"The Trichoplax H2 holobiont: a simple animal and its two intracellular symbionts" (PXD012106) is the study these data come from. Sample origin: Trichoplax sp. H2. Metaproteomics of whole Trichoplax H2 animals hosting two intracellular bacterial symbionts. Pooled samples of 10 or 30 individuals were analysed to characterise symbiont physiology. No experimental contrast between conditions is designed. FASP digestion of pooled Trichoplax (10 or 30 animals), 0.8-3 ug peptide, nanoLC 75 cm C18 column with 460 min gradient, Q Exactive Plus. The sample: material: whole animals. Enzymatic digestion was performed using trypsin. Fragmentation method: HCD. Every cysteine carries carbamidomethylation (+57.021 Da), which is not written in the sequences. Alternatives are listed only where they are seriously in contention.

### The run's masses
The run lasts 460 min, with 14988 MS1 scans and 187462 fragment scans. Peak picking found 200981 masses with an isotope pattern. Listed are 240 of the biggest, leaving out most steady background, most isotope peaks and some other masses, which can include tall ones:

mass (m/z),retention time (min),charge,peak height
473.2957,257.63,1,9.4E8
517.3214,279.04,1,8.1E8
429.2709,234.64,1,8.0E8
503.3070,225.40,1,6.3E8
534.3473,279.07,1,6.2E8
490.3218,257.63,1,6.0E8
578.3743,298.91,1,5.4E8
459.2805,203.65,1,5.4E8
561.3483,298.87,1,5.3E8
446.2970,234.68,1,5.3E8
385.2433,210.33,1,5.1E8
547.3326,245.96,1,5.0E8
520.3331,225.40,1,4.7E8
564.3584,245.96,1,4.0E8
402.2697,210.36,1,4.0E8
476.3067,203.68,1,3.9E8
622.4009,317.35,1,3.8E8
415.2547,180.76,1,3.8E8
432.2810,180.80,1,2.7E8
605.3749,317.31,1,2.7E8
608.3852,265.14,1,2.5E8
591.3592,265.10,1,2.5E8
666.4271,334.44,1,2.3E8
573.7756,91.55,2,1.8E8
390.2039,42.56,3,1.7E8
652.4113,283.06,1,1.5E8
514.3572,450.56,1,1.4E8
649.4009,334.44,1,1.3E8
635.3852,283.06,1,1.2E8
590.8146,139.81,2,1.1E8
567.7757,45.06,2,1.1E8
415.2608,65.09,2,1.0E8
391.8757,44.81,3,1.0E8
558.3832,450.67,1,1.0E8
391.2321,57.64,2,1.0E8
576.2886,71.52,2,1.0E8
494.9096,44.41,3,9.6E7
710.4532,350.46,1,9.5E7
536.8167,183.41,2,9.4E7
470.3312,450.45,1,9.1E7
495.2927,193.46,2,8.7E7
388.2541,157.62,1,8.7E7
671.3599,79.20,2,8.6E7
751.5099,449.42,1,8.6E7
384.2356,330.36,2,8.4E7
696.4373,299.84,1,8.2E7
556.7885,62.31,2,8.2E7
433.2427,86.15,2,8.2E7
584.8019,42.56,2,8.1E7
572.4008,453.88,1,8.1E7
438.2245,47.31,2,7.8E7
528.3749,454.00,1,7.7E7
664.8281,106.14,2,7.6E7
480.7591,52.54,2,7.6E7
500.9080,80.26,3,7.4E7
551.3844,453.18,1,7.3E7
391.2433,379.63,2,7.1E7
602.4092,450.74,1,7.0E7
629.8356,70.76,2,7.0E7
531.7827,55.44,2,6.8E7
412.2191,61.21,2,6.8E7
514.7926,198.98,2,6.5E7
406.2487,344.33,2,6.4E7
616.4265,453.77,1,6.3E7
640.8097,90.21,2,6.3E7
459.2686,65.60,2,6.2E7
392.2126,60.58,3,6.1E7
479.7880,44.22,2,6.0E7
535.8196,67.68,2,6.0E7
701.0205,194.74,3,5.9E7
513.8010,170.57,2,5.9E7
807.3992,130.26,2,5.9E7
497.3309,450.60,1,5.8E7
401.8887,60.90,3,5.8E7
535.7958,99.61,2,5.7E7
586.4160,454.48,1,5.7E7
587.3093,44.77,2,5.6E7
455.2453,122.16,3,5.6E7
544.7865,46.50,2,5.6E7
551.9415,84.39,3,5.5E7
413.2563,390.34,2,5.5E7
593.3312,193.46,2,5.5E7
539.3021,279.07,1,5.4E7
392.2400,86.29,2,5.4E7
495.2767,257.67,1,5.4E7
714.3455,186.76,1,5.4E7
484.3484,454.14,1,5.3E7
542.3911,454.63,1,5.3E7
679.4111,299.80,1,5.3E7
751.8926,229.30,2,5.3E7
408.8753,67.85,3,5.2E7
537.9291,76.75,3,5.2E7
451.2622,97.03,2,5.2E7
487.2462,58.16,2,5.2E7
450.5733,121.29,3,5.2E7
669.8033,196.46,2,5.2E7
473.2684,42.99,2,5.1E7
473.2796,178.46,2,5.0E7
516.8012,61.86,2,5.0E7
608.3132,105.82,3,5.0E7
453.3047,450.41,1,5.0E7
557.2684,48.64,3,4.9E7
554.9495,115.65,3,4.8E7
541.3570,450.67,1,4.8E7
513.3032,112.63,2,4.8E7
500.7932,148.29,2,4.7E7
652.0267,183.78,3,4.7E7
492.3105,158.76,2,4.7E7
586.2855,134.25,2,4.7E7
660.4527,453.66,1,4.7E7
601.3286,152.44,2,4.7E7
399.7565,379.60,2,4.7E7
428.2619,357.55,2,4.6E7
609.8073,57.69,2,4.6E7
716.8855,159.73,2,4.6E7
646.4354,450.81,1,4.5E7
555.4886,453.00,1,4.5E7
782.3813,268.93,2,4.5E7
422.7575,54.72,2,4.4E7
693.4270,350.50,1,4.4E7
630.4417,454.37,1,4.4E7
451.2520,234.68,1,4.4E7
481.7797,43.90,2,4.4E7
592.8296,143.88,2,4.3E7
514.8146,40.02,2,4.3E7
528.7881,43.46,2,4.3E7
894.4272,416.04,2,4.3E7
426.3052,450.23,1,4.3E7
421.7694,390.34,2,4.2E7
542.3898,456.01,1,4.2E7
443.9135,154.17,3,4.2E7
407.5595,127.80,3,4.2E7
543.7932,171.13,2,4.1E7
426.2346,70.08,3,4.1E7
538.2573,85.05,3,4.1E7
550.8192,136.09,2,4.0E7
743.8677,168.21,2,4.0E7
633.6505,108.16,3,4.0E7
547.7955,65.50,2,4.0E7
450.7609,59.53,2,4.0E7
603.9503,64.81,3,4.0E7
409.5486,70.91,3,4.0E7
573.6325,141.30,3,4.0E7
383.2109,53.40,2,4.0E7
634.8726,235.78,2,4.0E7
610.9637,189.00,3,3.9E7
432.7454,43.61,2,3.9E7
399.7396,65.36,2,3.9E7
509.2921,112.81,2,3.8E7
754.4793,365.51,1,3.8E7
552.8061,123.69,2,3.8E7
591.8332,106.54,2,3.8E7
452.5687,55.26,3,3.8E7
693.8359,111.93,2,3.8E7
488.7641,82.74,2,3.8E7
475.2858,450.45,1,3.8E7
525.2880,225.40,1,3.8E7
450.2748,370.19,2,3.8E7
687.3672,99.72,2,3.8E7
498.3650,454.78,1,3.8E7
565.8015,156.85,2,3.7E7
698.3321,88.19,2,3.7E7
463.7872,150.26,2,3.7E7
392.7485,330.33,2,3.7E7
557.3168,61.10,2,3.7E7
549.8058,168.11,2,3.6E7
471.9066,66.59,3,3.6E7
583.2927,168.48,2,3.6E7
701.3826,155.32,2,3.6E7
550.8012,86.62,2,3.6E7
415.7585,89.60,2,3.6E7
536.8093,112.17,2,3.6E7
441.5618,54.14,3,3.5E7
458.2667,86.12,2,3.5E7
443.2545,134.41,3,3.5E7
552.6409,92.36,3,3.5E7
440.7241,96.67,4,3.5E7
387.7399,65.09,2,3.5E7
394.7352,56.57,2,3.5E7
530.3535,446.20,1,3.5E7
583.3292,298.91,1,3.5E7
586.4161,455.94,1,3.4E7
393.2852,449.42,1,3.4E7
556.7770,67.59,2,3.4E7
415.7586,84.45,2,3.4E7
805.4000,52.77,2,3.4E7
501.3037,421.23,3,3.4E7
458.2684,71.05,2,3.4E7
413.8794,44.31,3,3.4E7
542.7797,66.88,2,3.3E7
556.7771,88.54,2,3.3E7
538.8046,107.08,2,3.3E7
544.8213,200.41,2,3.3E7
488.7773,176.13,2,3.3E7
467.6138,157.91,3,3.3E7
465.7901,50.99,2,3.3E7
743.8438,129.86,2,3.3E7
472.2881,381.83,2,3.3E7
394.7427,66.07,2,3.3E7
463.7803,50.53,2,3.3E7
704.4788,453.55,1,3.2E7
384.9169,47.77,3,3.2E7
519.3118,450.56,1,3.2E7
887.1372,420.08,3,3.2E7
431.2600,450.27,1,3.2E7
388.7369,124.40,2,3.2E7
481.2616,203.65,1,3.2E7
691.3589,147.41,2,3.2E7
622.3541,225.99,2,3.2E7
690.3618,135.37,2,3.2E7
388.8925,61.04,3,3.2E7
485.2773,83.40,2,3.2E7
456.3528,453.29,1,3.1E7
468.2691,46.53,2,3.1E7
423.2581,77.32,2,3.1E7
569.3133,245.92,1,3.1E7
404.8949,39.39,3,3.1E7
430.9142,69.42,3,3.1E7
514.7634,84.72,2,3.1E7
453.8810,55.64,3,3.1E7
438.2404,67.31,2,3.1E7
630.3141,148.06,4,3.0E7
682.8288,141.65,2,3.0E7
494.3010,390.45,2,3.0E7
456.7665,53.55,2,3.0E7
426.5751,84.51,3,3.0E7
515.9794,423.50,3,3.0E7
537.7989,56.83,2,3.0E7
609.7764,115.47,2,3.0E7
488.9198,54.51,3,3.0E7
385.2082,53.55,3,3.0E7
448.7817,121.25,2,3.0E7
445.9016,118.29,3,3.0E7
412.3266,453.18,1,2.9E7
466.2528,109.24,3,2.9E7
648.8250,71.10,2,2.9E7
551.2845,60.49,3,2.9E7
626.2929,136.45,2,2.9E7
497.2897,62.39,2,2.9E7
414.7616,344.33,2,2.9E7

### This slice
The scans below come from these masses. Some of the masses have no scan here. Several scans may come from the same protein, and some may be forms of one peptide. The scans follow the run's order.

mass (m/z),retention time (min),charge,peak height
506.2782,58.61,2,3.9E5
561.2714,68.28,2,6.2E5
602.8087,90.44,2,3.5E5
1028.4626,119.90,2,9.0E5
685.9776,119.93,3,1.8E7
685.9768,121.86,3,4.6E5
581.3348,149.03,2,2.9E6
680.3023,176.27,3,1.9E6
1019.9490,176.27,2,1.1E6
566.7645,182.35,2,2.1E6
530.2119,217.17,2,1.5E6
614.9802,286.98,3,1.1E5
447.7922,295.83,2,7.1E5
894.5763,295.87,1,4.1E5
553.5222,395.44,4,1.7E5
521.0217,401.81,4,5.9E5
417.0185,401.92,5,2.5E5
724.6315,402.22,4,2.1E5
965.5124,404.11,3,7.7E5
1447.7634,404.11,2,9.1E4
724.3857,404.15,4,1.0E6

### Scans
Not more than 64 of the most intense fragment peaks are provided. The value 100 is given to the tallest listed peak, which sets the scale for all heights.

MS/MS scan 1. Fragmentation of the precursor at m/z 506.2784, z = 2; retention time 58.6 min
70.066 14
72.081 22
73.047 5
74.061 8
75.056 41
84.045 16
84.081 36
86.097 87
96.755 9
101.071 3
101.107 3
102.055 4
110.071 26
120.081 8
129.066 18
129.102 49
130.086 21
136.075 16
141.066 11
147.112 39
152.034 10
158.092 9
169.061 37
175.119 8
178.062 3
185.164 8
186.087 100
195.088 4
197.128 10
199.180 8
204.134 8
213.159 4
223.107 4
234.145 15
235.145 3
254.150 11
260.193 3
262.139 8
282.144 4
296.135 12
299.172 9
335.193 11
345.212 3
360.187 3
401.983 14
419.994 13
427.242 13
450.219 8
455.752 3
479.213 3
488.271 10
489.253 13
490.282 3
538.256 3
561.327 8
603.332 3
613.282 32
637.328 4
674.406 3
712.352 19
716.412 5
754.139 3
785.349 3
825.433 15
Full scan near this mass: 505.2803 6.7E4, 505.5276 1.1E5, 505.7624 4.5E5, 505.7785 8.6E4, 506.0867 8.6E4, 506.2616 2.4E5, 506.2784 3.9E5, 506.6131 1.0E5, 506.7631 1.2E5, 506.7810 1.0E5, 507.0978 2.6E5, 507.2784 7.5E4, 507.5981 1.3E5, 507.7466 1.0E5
Possible sequences:
1. TGHLEVIDK (very strong, 99%)
Protein: 3'(2'),5'-bisphosphate nucleotidase 1 (TRIADDRAFT_59822, B3S6J0, Trichoplax adhaerens)
Fragment matches: 72.08 immonium V | 74.06 a1+ | 84.05 immonium E-H2O | 84.08 immonium K-NH3 | 86.10 immonium L/I | 101.11 immonium K | 102.06 immonium E | 110.07 immonium H | 129.10 y1-H2O+ | 130.09 y1-NH3+ | 141.07 b2-H2O+ | 147.11 y1+ | 262.14 y2+ | 296.14 b3+ | 427.24 y7++ | 455.75 y8++ | 538.26 b5+ | 603.33 y5+ | 637.33 b6+ | 716.41 y6+
Another precursor seems to contribute: GQIVYDTSK, charge 2, m/z 505.76; its peaks: 186.09 b2+ | 234.15 y2+ | 299.17 b3+ | 335.19 y3+ | 450.22 y4+ | 613.28 y5+ | 712.35 y6+ | 825.43 y7+

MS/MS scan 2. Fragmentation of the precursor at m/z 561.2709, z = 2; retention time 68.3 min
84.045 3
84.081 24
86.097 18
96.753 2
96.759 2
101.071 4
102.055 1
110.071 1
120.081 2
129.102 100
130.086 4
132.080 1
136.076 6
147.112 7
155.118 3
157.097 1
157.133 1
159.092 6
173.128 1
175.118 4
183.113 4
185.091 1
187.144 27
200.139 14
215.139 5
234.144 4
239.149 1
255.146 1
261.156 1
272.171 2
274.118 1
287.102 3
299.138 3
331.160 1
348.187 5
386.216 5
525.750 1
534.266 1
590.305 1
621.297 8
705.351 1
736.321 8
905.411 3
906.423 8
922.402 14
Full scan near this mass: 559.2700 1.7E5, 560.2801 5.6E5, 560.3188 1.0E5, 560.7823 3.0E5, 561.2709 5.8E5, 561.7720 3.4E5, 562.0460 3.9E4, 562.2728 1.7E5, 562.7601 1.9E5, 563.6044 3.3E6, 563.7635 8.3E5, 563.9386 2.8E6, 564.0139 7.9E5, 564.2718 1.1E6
Possible sequences:
1. AKWDSWNSK (very strong, 99%)
Protein: ACB domain-containing protein (TRIADDRAFT_35747, B3RQT0, Trichoplax adhaerens)
Fragment matches: 84.08 immonium K-NH3 | 129.10 y1-H2O+ | 130.09 y1-NH3+ | 147.11 y1+ | 159.09 immonium W | 183.11 b2-NH3+ | 200.14 b2+ | 234.14 y2+ | 331.16 y3-NH3+ | 348.19 y3+ | 386.22 b3+ | 525.75 y8++ | 534.27 y4+ | 621.30 y5+ | 736.32 y6+ | 922.40 y7+

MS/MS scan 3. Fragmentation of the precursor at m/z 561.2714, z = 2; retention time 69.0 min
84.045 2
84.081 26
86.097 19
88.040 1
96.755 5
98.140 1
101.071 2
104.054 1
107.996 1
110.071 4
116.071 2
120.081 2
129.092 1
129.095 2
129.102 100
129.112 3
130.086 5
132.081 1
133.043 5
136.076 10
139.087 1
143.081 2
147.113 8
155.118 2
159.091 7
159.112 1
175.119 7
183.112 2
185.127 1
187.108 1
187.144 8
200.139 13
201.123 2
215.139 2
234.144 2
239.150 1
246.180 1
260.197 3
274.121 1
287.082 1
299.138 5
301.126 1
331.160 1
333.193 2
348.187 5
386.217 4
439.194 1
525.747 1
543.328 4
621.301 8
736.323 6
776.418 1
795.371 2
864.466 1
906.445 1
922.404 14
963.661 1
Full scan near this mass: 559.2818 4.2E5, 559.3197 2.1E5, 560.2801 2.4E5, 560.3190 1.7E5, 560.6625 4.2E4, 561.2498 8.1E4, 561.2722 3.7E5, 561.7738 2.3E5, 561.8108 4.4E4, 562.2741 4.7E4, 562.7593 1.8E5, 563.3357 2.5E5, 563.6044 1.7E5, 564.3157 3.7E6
The same precursor as scan 2. Recurring here: scan 2's b3+, y1+, y2+, y3+, y5+, y6+, y7+ and y8++.
Possible sequences:
1. AKWDSWNSK (very strong, 99%)
Protein: ACB domain-containing protein (TRIADDRAFT_35747, B3RQT0, Trichoplax adhaerens)
Fragment matches: 84.08 immonium K-NH3 | 88.04 immonium D | 129.10 y1-H2O+ | 130.09 y1-NH3+ | 147.11 y1+ | 159.09 immonium W | 183.11 b2-NH3+ | 200.14 b2+ | 234.14 y2+ | 331.16 y3-NH3+ | 348.19 y3+ | 386.22 b3+ | 525.75 y8++ | 621.30 y5+ | 736.32 y6+ | 922.40 y7+

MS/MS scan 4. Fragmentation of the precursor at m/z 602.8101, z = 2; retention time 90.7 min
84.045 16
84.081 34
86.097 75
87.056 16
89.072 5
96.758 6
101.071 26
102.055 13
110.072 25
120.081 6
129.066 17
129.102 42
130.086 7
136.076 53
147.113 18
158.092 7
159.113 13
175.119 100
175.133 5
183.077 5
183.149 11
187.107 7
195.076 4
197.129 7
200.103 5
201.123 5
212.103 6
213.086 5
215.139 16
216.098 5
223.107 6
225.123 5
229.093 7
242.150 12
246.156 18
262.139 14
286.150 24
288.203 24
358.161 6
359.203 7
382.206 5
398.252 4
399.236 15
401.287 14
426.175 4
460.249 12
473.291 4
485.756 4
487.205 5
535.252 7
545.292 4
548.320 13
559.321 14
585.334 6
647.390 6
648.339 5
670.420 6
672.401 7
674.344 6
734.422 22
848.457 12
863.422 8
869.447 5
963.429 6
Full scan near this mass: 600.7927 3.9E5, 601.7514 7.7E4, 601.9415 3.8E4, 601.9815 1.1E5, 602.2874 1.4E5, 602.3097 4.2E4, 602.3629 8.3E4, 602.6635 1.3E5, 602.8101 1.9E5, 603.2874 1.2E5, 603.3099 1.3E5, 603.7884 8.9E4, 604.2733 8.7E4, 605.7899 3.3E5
Possible sequences:
1. GANNNSVM[Oxidation]ILR (very strong, 99%)
Protein: Expressed protein (TRIADDRAFT_64122, B3S3A2, Trichoplax adhaerens)
Fragment matches: 86.10 immonium L/I | 87.06 immonium N | 101.07 a2+ | 129.07 b2+ | 158.09 y1-NH3+ | 175.12 y1+ | 288.20 y2+ | 359.20 y6-NH3++ | 401.29 y3+ | 548.32 y4+ | 647.39 y5+ | 670.42 y6-CH4SO+ | 734.42 y6+ | 848.46 y7+
Another precursor seems to contribute: RIQQQTNTYIVTPSR, charge 3, m/z 602.33; its peaks: 398.25 b3+ | 460.25 y4+ | 559.32 y5+ | 672.40 y6+

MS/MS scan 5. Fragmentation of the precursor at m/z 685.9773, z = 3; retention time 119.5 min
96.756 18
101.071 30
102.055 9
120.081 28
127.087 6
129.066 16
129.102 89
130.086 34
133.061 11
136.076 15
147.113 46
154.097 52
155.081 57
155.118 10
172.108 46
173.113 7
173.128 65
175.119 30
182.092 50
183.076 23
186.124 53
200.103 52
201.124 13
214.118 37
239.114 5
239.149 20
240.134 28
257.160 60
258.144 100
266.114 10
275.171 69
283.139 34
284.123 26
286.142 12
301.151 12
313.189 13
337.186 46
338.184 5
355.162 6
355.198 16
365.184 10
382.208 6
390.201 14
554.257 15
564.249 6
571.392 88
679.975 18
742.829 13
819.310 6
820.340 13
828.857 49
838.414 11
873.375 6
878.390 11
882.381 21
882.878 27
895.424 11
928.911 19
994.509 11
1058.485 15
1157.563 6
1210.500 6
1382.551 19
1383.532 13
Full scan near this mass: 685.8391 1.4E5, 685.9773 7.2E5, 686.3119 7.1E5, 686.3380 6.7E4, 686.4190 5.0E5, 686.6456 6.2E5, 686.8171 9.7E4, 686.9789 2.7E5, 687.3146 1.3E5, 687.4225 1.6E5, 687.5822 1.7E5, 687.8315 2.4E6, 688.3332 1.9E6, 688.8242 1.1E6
Possible sequences:
1. QATVGDCNTDRPGFFDQK (very strong, 99%)
Protein: ACB domain-containing protein (TRIADDRAFT_35747, B3RQT0, Trichoplax adhaerens)
Fragment matches: 101.07 a1+ | 120.08 immonium F | 127.09 internal PG-CO | 129.10 y1-H2O+ | 130.09 y1-NH3+ | 147.11 y1+ | 155.08 internal PG | 172.11 a2+ | 173.11 a2+ 13C | 173.13 internal TV-CO | 182.09 b2-H2O+ | 183.08 b2-NH3+ | 200.10 b2+ | 201.12 internal TV | 257.16 y2-H2O+ | 258.14 y2-NH3+ | 275.17 y2+ | 283.14 b3-H2O+ | 284.12 b3-NH3+ | 301.15 b3+ | 382.21 b4-H2O+ | 390.20 y3+ | 554.26 b6-H2O+ | 679.98 precursor-H2O+++ | 742.83 y12++ | 820.34 y14-NH3++ | 828.86 y14++ | 838.41 y7+ | 878.39 y15++ | 882.38 b16-H2O++ | 882.88 b16-H2O++ 13C | 928.91 y16++ | 994.51 y8+

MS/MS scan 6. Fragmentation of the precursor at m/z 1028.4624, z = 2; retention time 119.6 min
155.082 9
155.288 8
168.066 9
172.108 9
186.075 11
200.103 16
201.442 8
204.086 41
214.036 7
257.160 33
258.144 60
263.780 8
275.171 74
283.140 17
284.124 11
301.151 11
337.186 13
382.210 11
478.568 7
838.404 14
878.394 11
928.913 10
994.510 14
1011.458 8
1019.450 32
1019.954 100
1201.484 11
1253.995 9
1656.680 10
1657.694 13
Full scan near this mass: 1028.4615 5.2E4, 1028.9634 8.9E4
Same neutral mass as scan 5, at another charge and at about the same time. The peaks in common include scan 5's b2+, b3+, y2+, y7+, y8+, y15++ and y16++.
Possible sequences:
1. QATVGDCNTDRPGFFDQK (strong, 90%)
Protein: ACB domain-containing protein (TRIADDRAFT_35747, B3RQT0, Trichoplax adhaerens)
Fragment matches: 155.08 internal PG | 172.11 a2+ | 200.10 b2+ | 257.16 y2-H2O+ | 258.14 y2-NH3+ | 275.17 y2+ | 283.14 b3-H2O+ | 284.12 b3-NH3+ | 301.15 b3+ | 382.21 b4-H2O+ | 838.40 y7+ | 878.39 y15++ | 928.91 y16++ | 994.51 y8+ | 1019.45 precursor-H2O++ | 1019.95 precursor-NH3++ | 1201.48 b11-NH3+

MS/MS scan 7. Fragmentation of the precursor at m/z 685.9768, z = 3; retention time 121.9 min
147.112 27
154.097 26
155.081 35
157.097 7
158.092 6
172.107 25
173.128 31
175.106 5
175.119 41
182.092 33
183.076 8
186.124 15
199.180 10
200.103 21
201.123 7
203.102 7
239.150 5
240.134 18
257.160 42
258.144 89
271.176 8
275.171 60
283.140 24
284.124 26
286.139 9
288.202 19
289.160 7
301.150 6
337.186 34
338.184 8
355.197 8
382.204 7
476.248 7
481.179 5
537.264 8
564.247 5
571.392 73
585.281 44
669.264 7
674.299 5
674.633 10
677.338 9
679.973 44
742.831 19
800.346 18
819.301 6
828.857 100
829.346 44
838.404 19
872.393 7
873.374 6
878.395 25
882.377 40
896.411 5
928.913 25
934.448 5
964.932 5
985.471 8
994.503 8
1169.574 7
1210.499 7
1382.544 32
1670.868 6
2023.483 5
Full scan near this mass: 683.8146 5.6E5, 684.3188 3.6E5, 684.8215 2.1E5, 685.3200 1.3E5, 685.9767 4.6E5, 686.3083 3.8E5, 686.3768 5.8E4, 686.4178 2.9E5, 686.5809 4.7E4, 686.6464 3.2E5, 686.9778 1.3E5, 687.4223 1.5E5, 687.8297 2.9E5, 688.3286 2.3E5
The same precursor as scan 5, but 2 min later. Recurring here: that scan's y1+, y2+, y7+, y8+, y12++, y14++, y15++ and y16++.
Possible sequences:
1. QATVGDCNTDRPGFFDQK (very strong, 99%)
Protein: ACB domain-containing protein (TRIADDRAFT_35747, B3RQT0, Trichoplax adhaerens)
Fragment matches: 147.11 y1+ | 155.08 internal PG | 157.10 internal VG | 172.11 a2+ | 173.13 internal TV-CO | 182.09 b2-H2O+ | 183.08 b2-NH3+ | 200.10 b2+ | 201.12 internal TV | 257.16 y2-H2O+ | 258.14 y2-NH3+ | 275.17 y2+ | 283.14 b3-H2O+ | 284.12 b3-NH3+ | 301.15 b3+ | 382.20 b4-H2O+ | 537.26 y4+ | 564.25 internal PGFFD | 679.97 precursor-H2O+++ | 742.83 y12++ | 800.35 y13++ | 828.86 y14++ | 838.40 y7+ | 878.40 y15++ | 882.38 b16-H2O++ | 928.91 y16++ | 994.50 y8+

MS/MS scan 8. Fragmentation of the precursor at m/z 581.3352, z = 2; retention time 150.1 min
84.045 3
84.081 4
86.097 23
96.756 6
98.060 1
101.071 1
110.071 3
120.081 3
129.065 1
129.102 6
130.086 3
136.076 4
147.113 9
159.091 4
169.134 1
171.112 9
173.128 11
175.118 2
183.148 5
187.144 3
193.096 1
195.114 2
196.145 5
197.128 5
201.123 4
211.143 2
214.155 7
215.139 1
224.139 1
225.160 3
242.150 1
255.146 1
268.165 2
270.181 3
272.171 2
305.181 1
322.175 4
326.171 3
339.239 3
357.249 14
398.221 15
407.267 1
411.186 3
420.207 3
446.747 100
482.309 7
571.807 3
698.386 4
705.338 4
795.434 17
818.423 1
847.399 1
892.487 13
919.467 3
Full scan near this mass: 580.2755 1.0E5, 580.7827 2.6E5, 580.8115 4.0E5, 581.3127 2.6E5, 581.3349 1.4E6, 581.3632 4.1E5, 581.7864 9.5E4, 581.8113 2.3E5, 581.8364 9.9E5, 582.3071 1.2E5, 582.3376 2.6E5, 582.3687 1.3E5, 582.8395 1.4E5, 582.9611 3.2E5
Possible sequences:
1. IGVPPSEPLPR (very strong, 99%)
Protein: Expressed protein (TRIADDRAFT_64122, B3S3A2, Trichoplax adhaerens)
Fragment matches: 84.05 immonium E-H2O | 86.10 immonium L/I | 169.13 internal VP-CO | 171.11 b2+ | 175.12 y1+ | 183.15 internal PL-CO | 195.11 internal PP | 197.13 internal VP | 211.14 internal PL | 255.15 y2-NH3+ | 270.18 b3+ | 272.17 y2+ | 398.22 y7++ | 411.19 internal PPSE | 446.75 y8++ | 482.31 y4+ | 698.39 y6+ | 795.43 y7+ | 892.49 y8+
Another precursor seems to contribute: QITLDGIDGTK, charge 2, m/z 580.81; its peaks: 147.11 y1+ | 242.15 b2+ | 305.18 y3+ | 420.21 y4+ | 705.34 y7+ | 818.42 y8+ | 919.47 y9+

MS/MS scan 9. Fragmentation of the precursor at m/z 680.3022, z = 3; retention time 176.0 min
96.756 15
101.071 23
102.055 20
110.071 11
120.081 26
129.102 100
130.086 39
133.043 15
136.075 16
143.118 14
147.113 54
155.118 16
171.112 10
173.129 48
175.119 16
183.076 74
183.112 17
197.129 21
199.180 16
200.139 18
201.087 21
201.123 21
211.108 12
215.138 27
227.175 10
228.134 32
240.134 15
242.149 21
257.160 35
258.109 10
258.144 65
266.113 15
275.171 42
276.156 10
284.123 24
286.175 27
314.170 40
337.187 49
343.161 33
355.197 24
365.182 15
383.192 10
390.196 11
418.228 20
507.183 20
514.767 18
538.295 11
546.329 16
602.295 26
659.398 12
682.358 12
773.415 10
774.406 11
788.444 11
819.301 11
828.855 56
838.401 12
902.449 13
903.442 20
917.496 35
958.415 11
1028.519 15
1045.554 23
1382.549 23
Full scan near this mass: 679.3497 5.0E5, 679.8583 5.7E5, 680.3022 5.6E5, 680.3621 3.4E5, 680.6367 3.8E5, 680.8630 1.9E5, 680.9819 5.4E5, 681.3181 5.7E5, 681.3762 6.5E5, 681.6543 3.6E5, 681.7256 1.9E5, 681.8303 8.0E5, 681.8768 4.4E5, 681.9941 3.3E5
Against scan 7, the neutral mass is about 17.02 Da lighter. Shared peaks include that scan's y1+, y2+, y7+ and y14++. Shifted by that mass: that scan's b2+ to 183.08, b3+ to 284.12.
Possible sequences:
1. [Gln->pyro-Glu]-QATVGDCNTDRPGFFDQK (strong, 90%)
Protein: ACB domain-containing protein (TRIADDRAFT_35747, B3RQT0, Trichoplax adhaerens)
Fragment matches: 101.07 immonium Q | 120.08 immonium F | 129.10 y1-H2O+ | 130.09 y1-NH3+ | 133.04 immonium C(cam) | 147.11 y1+ | 183.08 b2+ | 257.16 y2-H2O+ | 258.14 y2-NH3+ | 266.11 b3-H2O+ | 275.17 y2+ | 284.12 b3+ | 355.20 a4+ | 365.18 b4-H2O+ | 383.19 b4+ | 390.20 y3+ | 828.86 y14++ | 838.40 y7+

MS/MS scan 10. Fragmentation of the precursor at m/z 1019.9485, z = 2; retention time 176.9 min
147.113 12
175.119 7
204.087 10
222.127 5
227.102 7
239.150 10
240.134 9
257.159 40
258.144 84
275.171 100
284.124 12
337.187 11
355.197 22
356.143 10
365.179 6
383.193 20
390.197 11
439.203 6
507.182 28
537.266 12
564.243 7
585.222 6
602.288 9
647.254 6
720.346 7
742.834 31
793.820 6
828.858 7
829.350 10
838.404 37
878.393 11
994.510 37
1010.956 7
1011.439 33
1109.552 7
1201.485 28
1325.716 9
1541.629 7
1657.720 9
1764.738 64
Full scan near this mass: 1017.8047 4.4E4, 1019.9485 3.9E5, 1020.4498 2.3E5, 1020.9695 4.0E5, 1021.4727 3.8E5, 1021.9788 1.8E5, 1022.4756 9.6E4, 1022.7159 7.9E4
The same neutral mass as scan 9, at another charge. Recurring here: scan 9's b3+, b4+, y1+, y2+, y3+, y7+ and y14++.
Possible sequences:
1. [Gln->pyro-Glu]-QATVGDCNTDRPGFFDQK (very strong, 99%)
Protein: ACB domain-containing protein (TRIADDRAFT_35747, B3RQT0, Trichoplax adhaerens)
Fragment matches: 147.11 y1+ | 257.16 y2-H2O+ | 258.14 y2-NH3+ | 275.17 y2+ | 284.12 b3+ | 355.20 a4+ | 365.18 b4-H2O+ | 383.19 b4+ | 390.20 y3+ | 537.27 y4+ | 564.24 internal PGFFD | 742.83 y12++ | 828.86 y14++ | 838.40 y7+ | 878.39 y15++ | 994.51 y8+ | 1010.96 precursor-H2O++ | 1011.44 precursor-NH3++ | 1201.49 b11+ | 1764.74 b16+

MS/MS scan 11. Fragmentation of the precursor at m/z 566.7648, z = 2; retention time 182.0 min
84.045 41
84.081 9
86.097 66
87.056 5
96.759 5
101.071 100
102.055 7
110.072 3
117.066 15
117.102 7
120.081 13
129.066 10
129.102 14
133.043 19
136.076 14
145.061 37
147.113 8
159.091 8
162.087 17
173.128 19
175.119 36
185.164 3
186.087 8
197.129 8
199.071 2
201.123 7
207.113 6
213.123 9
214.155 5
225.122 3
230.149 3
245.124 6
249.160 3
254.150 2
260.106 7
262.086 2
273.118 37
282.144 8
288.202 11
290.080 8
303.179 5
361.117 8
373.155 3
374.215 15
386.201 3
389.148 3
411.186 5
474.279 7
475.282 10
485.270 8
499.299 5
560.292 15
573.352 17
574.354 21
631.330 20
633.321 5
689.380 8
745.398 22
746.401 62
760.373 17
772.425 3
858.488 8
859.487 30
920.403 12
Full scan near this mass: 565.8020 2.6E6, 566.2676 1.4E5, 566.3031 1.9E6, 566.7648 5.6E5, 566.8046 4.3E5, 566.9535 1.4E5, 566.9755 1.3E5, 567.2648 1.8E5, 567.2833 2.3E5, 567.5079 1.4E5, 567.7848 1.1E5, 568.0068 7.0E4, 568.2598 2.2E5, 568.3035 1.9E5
Possible sequences:
1. [Acetyl]-AVCEAWAQR (very strong, 99%)
Protein: Expressed protein (TRIADDRAFT_64122, B3S3A2, Trichoplax adhaerens)
Fragment matches: 84.05 immonium E-H2O | 101.07 immonium Q | 102.06 immonium E | 133.04 immonium C(cam) | 159.09 immonium W | 175.12 y1+ | 213.12 b2+ | 303.18 y2+ | 373.16 b3+ | 374.22 y3+ | 560.29 y4+ | 631.33 y5+ | 760.37 y6+ | 920.40 y7+
Another precursor seems to contribute: SGQLGDVWLR, charge 2, m/z 565.80; its peaks: 145.06 b2+ | 273.12 b3+ | 288.20 y2+ | 386.20 b4+ | 474.28 y3+ | 573.35 y4+ | 745.40 y6+ | 858.49 y7+

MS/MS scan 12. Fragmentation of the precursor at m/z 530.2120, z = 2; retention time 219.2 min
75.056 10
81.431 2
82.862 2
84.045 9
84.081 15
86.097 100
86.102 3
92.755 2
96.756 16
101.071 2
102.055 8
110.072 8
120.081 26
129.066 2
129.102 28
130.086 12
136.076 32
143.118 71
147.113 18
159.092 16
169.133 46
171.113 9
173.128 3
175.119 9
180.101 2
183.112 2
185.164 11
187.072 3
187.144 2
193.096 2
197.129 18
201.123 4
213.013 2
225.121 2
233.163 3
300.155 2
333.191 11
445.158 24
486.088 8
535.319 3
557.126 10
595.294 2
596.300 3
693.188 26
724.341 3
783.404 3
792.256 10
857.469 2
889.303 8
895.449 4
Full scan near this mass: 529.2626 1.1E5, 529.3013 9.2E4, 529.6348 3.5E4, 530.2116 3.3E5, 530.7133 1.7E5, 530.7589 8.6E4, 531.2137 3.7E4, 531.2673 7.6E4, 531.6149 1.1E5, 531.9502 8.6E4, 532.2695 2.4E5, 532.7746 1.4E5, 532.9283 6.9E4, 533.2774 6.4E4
Possible sequences: unknown

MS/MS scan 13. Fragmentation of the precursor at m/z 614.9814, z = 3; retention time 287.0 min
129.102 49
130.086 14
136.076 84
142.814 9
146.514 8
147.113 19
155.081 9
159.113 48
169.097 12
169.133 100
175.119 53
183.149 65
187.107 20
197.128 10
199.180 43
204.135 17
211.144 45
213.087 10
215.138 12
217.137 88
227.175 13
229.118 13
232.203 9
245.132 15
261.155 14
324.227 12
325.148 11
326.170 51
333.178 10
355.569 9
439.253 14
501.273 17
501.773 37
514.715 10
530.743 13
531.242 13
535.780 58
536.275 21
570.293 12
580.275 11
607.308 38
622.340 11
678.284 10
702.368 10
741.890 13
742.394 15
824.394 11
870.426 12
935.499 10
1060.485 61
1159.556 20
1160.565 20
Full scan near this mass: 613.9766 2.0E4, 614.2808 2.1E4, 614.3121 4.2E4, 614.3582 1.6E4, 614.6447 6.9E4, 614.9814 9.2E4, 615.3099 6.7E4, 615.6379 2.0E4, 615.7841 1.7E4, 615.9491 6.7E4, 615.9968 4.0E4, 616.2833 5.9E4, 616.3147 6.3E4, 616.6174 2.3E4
Possible sequences: unassigned

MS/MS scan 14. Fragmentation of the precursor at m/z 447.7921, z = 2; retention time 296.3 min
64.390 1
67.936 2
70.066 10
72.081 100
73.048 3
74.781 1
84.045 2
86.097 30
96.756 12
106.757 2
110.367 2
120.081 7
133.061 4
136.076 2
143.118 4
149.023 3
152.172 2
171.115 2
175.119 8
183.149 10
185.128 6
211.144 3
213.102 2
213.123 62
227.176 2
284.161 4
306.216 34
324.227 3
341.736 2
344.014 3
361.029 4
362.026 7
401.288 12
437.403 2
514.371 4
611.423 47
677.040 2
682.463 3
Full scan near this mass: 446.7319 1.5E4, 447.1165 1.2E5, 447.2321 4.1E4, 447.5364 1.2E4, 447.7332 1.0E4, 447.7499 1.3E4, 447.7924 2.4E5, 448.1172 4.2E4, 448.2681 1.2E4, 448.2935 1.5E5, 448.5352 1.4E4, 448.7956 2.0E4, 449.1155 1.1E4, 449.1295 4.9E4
Possible sequences:
1. [Acetyl]-AVAPILLR (very strong, 99%)
Protein: 3'(2'),5'-bisphosphate nucleotidase 1 (TRIADDRAFT_59822, B3S6J0, Trichoplax adhaerens)
Fragment matches: 70.07 immonium P | 72.08 immonium V | 86.10 immonium L/I | 143.12 internal VA-CO | 171.12 internal VA | 175.12 y1+ | 183.15 internal PI-CO | 185.13 a2+ | 211.14 internal PI | 213.12 b2+ | 227.18 internal IL | 284.16 b3+ | 306.22 y5++ | 324.23 internal PIL | 341.74 y6++ | 401.29 y3+ | 514.37 y4+ | 611.42 y5+ | 682.46 y6+

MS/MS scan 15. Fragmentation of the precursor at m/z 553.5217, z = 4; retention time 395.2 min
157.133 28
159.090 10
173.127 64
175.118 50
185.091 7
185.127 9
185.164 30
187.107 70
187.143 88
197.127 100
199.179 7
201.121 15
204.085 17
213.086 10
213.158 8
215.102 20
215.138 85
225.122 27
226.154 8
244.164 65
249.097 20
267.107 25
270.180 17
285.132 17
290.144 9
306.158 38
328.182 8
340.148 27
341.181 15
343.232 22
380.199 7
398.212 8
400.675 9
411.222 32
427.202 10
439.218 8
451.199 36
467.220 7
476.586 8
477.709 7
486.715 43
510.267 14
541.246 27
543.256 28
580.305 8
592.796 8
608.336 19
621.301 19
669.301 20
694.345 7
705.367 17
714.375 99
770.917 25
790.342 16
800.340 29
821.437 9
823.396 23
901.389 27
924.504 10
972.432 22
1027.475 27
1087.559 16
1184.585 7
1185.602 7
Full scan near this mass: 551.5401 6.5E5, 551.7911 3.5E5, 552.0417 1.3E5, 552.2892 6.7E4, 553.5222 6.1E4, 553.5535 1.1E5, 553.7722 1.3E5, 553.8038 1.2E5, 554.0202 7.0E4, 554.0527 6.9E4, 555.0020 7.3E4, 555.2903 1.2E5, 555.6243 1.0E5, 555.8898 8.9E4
Possible sequences:
1. TVEHINEFGVLATMQNHDR (very strong, 99%)
Protein: 3'(2'),5'-bisphosphate nucleotidase 1 (TRIADDRAFT_59822, B3S6J0, Trichoplax adhaerens)
Fragment matches: 173.13 a2+ | 175.12 y1+ | 201.12 b2+ | 270.18 internal GVL | 290.14 y2+ | 400.68 y6++ | 427.20 y3+ | 451.20 y7++ | 467.22 b4+ | 477.71 y8-H2O++ | 486.72 y8++ | 541.25 y4+ | 543.26 y9++ | 580.31 b5+ | 592.80 y10++ | 621.30 y11++ | 669.30 y5+ | 694.35 b6+ | 800.34 y6+ | 823.40 b7+ | 901.39 y7+ | 972.43 y8+ | 1027.48 b9+ | 1184.59 y10+

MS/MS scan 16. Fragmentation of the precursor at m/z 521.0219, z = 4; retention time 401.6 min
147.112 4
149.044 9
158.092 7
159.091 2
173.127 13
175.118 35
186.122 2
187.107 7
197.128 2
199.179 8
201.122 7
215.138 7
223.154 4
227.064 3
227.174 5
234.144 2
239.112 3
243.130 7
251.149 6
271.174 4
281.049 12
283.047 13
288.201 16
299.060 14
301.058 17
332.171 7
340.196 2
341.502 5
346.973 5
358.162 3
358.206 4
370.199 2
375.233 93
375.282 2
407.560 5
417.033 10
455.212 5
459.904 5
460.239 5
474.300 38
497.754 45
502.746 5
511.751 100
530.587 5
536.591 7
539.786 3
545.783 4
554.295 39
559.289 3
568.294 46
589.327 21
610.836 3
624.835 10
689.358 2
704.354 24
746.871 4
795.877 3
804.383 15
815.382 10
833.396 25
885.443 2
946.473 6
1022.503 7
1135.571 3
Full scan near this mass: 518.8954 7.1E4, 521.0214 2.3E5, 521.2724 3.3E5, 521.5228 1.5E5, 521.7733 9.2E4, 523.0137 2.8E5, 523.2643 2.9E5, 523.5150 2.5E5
Possible sequences:
1. GGKEEDRLHILEDDVSLR (very strong, 99%)
Protein: Expressed protein (TRIADDRAFT_64122, B3S3A2, Trichoplax adhaerens)
Fragment matches: 158.09 y1-NH3+ | 173.13 internal SL-CO | 175.12 y1+ | 186.12 internal GK | 187.11 internal VS | 199.18 internal IL-CO | 201.12 internal SL | 215.14 internal LE-CO | 223.15 internal LH-CO | 227.17 internal IL | 243.13 internal LE | 251.15 internal LH | 271.17 y2-NH3+ | 288.20 y2+ | 341.50 b9+++ | 358.16 internal LED | 358.21 y3-NH3+ | 375.23 y3+ | 459.90 b12+++ | 460.24 b12+++ 13C | 474.30 y4+ | 502.75 b9-H2O++ | 511.75 b9++ | 536.59 b14+++ | 559.29 b10-H2O++ | 568.29 b10++ | 589.33 y5+ | 624.84 b11++ | 689.36 b12++ | 704.35 y6+ | 746.87 b13++ | 795.88 b14-NH3++ | 804.38 b14++ | 815.38 y7-H2O+ | 833.40 y7+ | 885.44 b8+ | 946.47 y8+ | 1022.50 b9+ | 1135.57 b10+

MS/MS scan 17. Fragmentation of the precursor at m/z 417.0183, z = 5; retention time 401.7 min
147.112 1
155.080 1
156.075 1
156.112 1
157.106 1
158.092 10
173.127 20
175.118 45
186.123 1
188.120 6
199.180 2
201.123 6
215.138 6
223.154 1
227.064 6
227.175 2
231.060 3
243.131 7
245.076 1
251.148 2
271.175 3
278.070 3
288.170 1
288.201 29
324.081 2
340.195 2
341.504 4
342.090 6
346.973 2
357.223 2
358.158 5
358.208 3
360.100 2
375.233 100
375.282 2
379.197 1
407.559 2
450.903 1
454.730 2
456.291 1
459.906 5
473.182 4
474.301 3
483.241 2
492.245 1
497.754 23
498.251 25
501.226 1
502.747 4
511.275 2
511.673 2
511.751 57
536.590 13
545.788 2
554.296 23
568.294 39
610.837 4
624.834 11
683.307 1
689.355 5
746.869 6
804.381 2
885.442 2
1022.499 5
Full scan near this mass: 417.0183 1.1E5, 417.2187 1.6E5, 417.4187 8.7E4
The same neutral mass as scan 16, at another charge and at about the same time. Shared peaks include scan 16's b12+++, b13++, b14++, b14+++, y1+, y2+, y3+ and y4+.
Possible sequences:
1. GGKEEDRLHILEDDVSLR (very strong, 99%)
Protein: Expressed protein (TRIADDRAFT_64122, B3S3A2, Trichoplax adhaerens)
Fragment matches: 157.11 y1-H2O+ | 158.09 y1-NH3+ | 173.13 internal SL-CO | 175.12 y1+ | 186.12 internal GK | 188.12 y3++ | 199.18 internal IL-CO | 201.12 internal SL | 215.14 internal LE-CO | 223.15 internal LH-CO | 227.06 internal ED-H2O | 227.18 internal IL | 231.06 internal DD | 243.13 internal LE | 245.08 internal ED | 251.15 internal LH | 271.18 y2-NH3+ | 288.20 y2+ | 341.50 b9+++ | 342.09 internal EDD-H2O | 357.22 y3-H2O+ | 358.16 internal LED | 358.21 y3-NH3+ | 360.10 internal EDD | 375.23 y3+ | 379.20 b10+++ | 456.29 y4-H2O+ | 459.91 b12+++ | 473.18 internal LEDD | 474.30 y4+ | 498.25 b13+++ | 501.23 b5+ | 502.75 b9-H2O++ | 511.75 b9++ | 536.59 b14+++ | 568.29 b10++ | 624.83 b11++ | 689.36 b12++ | 746.87 b13++ | 804.38 b14++ | 885.44 b8+ | 1022.50 b9+

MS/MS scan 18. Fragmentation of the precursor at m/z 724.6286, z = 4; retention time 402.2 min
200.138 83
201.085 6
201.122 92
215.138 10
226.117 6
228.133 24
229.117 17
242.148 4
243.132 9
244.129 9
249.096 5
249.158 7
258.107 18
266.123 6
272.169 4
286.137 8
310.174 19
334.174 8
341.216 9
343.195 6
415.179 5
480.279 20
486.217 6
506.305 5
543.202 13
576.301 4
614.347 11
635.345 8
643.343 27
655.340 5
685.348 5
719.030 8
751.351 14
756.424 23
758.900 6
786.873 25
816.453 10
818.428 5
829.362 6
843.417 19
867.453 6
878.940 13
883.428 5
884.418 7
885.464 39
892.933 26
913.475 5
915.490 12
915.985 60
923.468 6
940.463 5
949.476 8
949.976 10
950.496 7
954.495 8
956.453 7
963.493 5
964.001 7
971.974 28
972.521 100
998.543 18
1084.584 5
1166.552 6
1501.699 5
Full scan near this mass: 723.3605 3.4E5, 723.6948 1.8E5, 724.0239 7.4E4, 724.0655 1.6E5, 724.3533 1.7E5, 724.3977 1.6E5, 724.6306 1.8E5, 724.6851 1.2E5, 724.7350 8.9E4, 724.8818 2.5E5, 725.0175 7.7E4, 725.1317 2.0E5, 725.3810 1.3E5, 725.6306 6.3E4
Possible sequences:
1. SAVDKINN[Deamidated]LASKPSNEDLLEIYGLYK (weak, 50%)
2. SAVDKIN[Deamidated]NLASKPSNEDLLEIYGLYK (very weak, 35%)
The doubt is over which residue is modified.
Protein: ACB domain-containing protein (TRIADDRAFT_35747, B3RQT0, Trichoplax adhaerens)
Fragment matches (best match): 286.14 internal AVD | 310.17 y2+ | 334.17 internal IYG | 343.20 internal VDK | 480.28 y4+ | 543.20 internal PSNED | 614.35 b6+ | 643.34 y5+ | 756.42 y6+ | 843.42 b8+ | 867.45 y7-H2O+ | 884.42 b17-NH3++ | 885.46 y7+ | 892.93 b17++ | 940.46 b18-H2O++ | 949.48 b18++ | 949.98 b18++ 13C | 998.54 y8+

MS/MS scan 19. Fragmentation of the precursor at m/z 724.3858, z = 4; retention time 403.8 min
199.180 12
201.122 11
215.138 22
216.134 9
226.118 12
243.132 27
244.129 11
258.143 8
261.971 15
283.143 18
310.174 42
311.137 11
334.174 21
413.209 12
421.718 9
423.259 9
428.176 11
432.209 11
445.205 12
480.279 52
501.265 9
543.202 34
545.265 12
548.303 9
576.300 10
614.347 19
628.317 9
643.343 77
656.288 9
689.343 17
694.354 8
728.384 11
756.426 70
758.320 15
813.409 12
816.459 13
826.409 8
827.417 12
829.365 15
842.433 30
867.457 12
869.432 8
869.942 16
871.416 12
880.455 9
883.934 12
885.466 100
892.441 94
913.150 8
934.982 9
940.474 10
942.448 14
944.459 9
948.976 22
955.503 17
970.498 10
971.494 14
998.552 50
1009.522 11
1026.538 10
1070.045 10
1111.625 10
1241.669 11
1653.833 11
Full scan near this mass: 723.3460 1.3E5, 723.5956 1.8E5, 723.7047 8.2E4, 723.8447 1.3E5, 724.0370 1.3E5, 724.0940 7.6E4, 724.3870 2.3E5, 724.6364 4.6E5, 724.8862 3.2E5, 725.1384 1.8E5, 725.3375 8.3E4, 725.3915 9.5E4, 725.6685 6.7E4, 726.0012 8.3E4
Possible sequences:
1. SAVDKINNLASKPSNEDLLEIYGLYK (very strong, 99%)
Protein: ACB domain-containing protein (TRIADDRAFT_35747, B3RQT0, Trichoplax adhaerens)
Fragment matches: 215.14 internal LE-CO | 216.13 internal SK | 243.13 internal LE | 244.13 internal DK | 258.14 b3+ | 310.17 y2+ | 334.17 internal IYG | 413.21 b8-NH3++ | 421.72 b8++ | 423.26 y3+ | 428.18 internal PSNE | 480.28 y4+ | 501.27 b5+ | 543.20 internal PSNED | 614.35 b6+ | 643.34 y5+ | 656.29 internal PSNEDL | 728.38 b7+ | 756.43 y6+ | 826.41 b16-NH3++ | 827.42 y14++ | 842.43 b8+ | 867.46 y7-H2O+ | 883.93 b17-NH3++ | 885.47 y7+ | 892.44 b17++ | 934.98 y16++ | 940.47 b18-NH3++ | 948.98 b18++ | 955.50 b9+ | 970.50 y17++ | 998.55 y8+ | 1009.52 b10-NH3+ | 1026.54 b10+ | 1070.05 b20++ | 1111.63 y9+ | 1241.67 b12+ | 1653.83 y14+

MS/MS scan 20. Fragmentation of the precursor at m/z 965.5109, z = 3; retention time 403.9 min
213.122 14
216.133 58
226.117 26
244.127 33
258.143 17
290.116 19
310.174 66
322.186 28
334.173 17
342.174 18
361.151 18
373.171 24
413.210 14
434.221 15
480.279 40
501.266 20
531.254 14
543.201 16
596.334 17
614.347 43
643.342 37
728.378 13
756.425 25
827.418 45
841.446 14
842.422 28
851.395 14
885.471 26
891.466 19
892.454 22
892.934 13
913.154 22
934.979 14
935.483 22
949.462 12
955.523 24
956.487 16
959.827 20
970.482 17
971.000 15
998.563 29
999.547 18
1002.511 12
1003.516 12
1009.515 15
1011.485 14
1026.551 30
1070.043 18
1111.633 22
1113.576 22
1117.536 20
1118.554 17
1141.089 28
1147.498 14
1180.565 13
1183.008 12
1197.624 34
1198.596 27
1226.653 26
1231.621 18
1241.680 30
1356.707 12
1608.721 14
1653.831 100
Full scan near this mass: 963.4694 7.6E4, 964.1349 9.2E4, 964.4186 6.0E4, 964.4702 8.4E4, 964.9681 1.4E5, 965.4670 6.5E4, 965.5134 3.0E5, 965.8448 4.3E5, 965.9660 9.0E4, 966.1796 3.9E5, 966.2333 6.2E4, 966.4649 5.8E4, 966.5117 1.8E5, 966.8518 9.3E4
Same neutral mass as scan 19, in a different charge state and at about the same time. The peaks in common include scan 19's y4+, y5+, y6+, y7+, y9+, y14+, y14++ and y16++.
Possible sequences:
1. SAVDKINNLASKPSNEDLLEIYGLYK (very strong, 99%)
Protein: ACB domain-containing protein (TRIADDRAFT_35747, B3RQT0, Trichoplax adhaerens)
Fragment matches: 216.13 internal SK | 244.13 internal DK | 258.14 b3+ | 310.17 y2+ | 334.17 internal IYG | 342.17 internal INN | 373.17 b4+ | 413.21 b8-NH3++ | 480.28 y4+ | 501.27 b5+ | 543.20 internal PSNED | 596.33 b6-H2O+ | 614.35 b6+ | 643.34 y5+ | 756.43 y6+ | 827.42 y14++ | 885.47 y7+ | 891.47 y15++ | 934.98 y16++ | 935.48 y16++ 13C | 955.52 b9+ | 959.83 precursor-NH3+++ | 998.56 a10+ | 1009.52 b10-NH3+ | 1026.55 b10+ | 1070.04 b20++ | 1111.63 y9+ | 1113.58 b11+ | 1141.09 y20++ | 1197.62 y21++ | 1226.65 y10+ | 1241.68 b12+ | 1653.83 y14+

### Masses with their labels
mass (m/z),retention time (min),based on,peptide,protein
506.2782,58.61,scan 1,TGHLEVIDK,"3'(2'),5'-bisphosphate nucleotidase 1 (B3S6J0)"
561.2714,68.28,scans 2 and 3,AKWDSWNSK,ACB domain-containing protein (B3RQT0)
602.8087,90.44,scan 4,GANNNSVM[Oxidation]ILR,Expressed protein (B3S3A2)
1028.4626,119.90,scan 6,QATVGDCNTDRPGFFDQK,ACB domain-containing protein (B3RQT0)
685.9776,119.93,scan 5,QATVGDCNTDRPGFFDQK,ACB domain-containing protein (B3RQT0)
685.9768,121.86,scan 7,QATVGDCNTDRPGFFDQK,ACB domain-containing protein (B3RQT0)
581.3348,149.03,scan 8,IGVPPSEPLPR,Expressed protein (B3S3A2)
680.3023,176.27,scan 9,[Gln->pyro-Glu]-QATVGDCNTDRPGFFDQK,ACB domain-containing protein (B3RQT0)
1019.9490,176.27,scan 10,[Gln->pyro-Glu]-QATVGDCNTDRPGFFDQK,ACB domain-containing protein (B3RQT0)
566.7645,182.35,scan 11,[Acetyl]-AVCEAWAQR,Expressed protein (B3S3A2)
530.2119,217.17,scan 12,unknown,-
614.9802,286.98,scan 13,unknown,-
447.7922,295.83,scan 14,[Acetyl]-AVAPILLR,"3'(2'),5'-bisphosphate nucleotidase 1 (B3S6J0)"
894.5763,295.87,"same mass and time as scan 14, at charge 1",[Acetyl]-AVAPILLR,"3'(2'),5'-bisphosphate nucleotidase 1 (B3S6J0)"
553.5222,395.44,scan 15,TVEHINEFGVLATMQNHDR,"3'(2'),5'-bisphosphate nucleotidase 1 (B3S6J0)"
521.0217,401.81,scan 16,GGKEEDRLHILEDDVSLR,Expressed protein (B3S3A2)
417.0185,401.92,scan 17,GGKEEDRLHILEDDVSLR,Expressed protein (B3S3A2)
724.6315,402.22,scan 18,SAVDKINN[Deamidated]LASKPSNEDLLEIYGLYK (site uncertain),ACB domain-containing protein (B3RQT0)
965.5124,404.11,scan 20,SAVDKINNLASKPSNEDLLEIYGLYK,ACB domain-containing protein (B3RQT0)
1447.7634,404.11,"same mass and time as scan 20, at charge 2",SAVDKINNLASKPSNEDLLEIYGLYK,ACB domain-containing protein (B3RQT0)
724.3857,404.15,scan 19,SAVDKINNLASKPSNEDLLEIYGLYK,ACB domain-containing protein (B3RQT0)

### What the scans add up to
- Scans 1, 14 and 15: 3 peptides of 3'(2'),5'-bisphosphate nucleotidase 1 (TRIADDRAFT_59822, B3S6J0, Trichoplax adhaerens). These scans cover residues 2-9, 31-39 and 270-288 of its 304 residues.
- Scans 2, 3, 5, 6, 7, 9, 10, 18, 19 and 20: 3 peptides of ACB domain-containing protein (TRIADDRAFT_35747, B3RQT0, Trichoplax adhaerens). These scans cover residues 7-50 and 53-61 of its 80 residues.
- Scans 4, 8, 11, 16 and 17: 4 peptides of Expressed protein (TRIADDRAFT_64122, B3S3A2, Trichoplax adhaerens). These scans cover residues 2-10 and 38-77 of its 300 residues.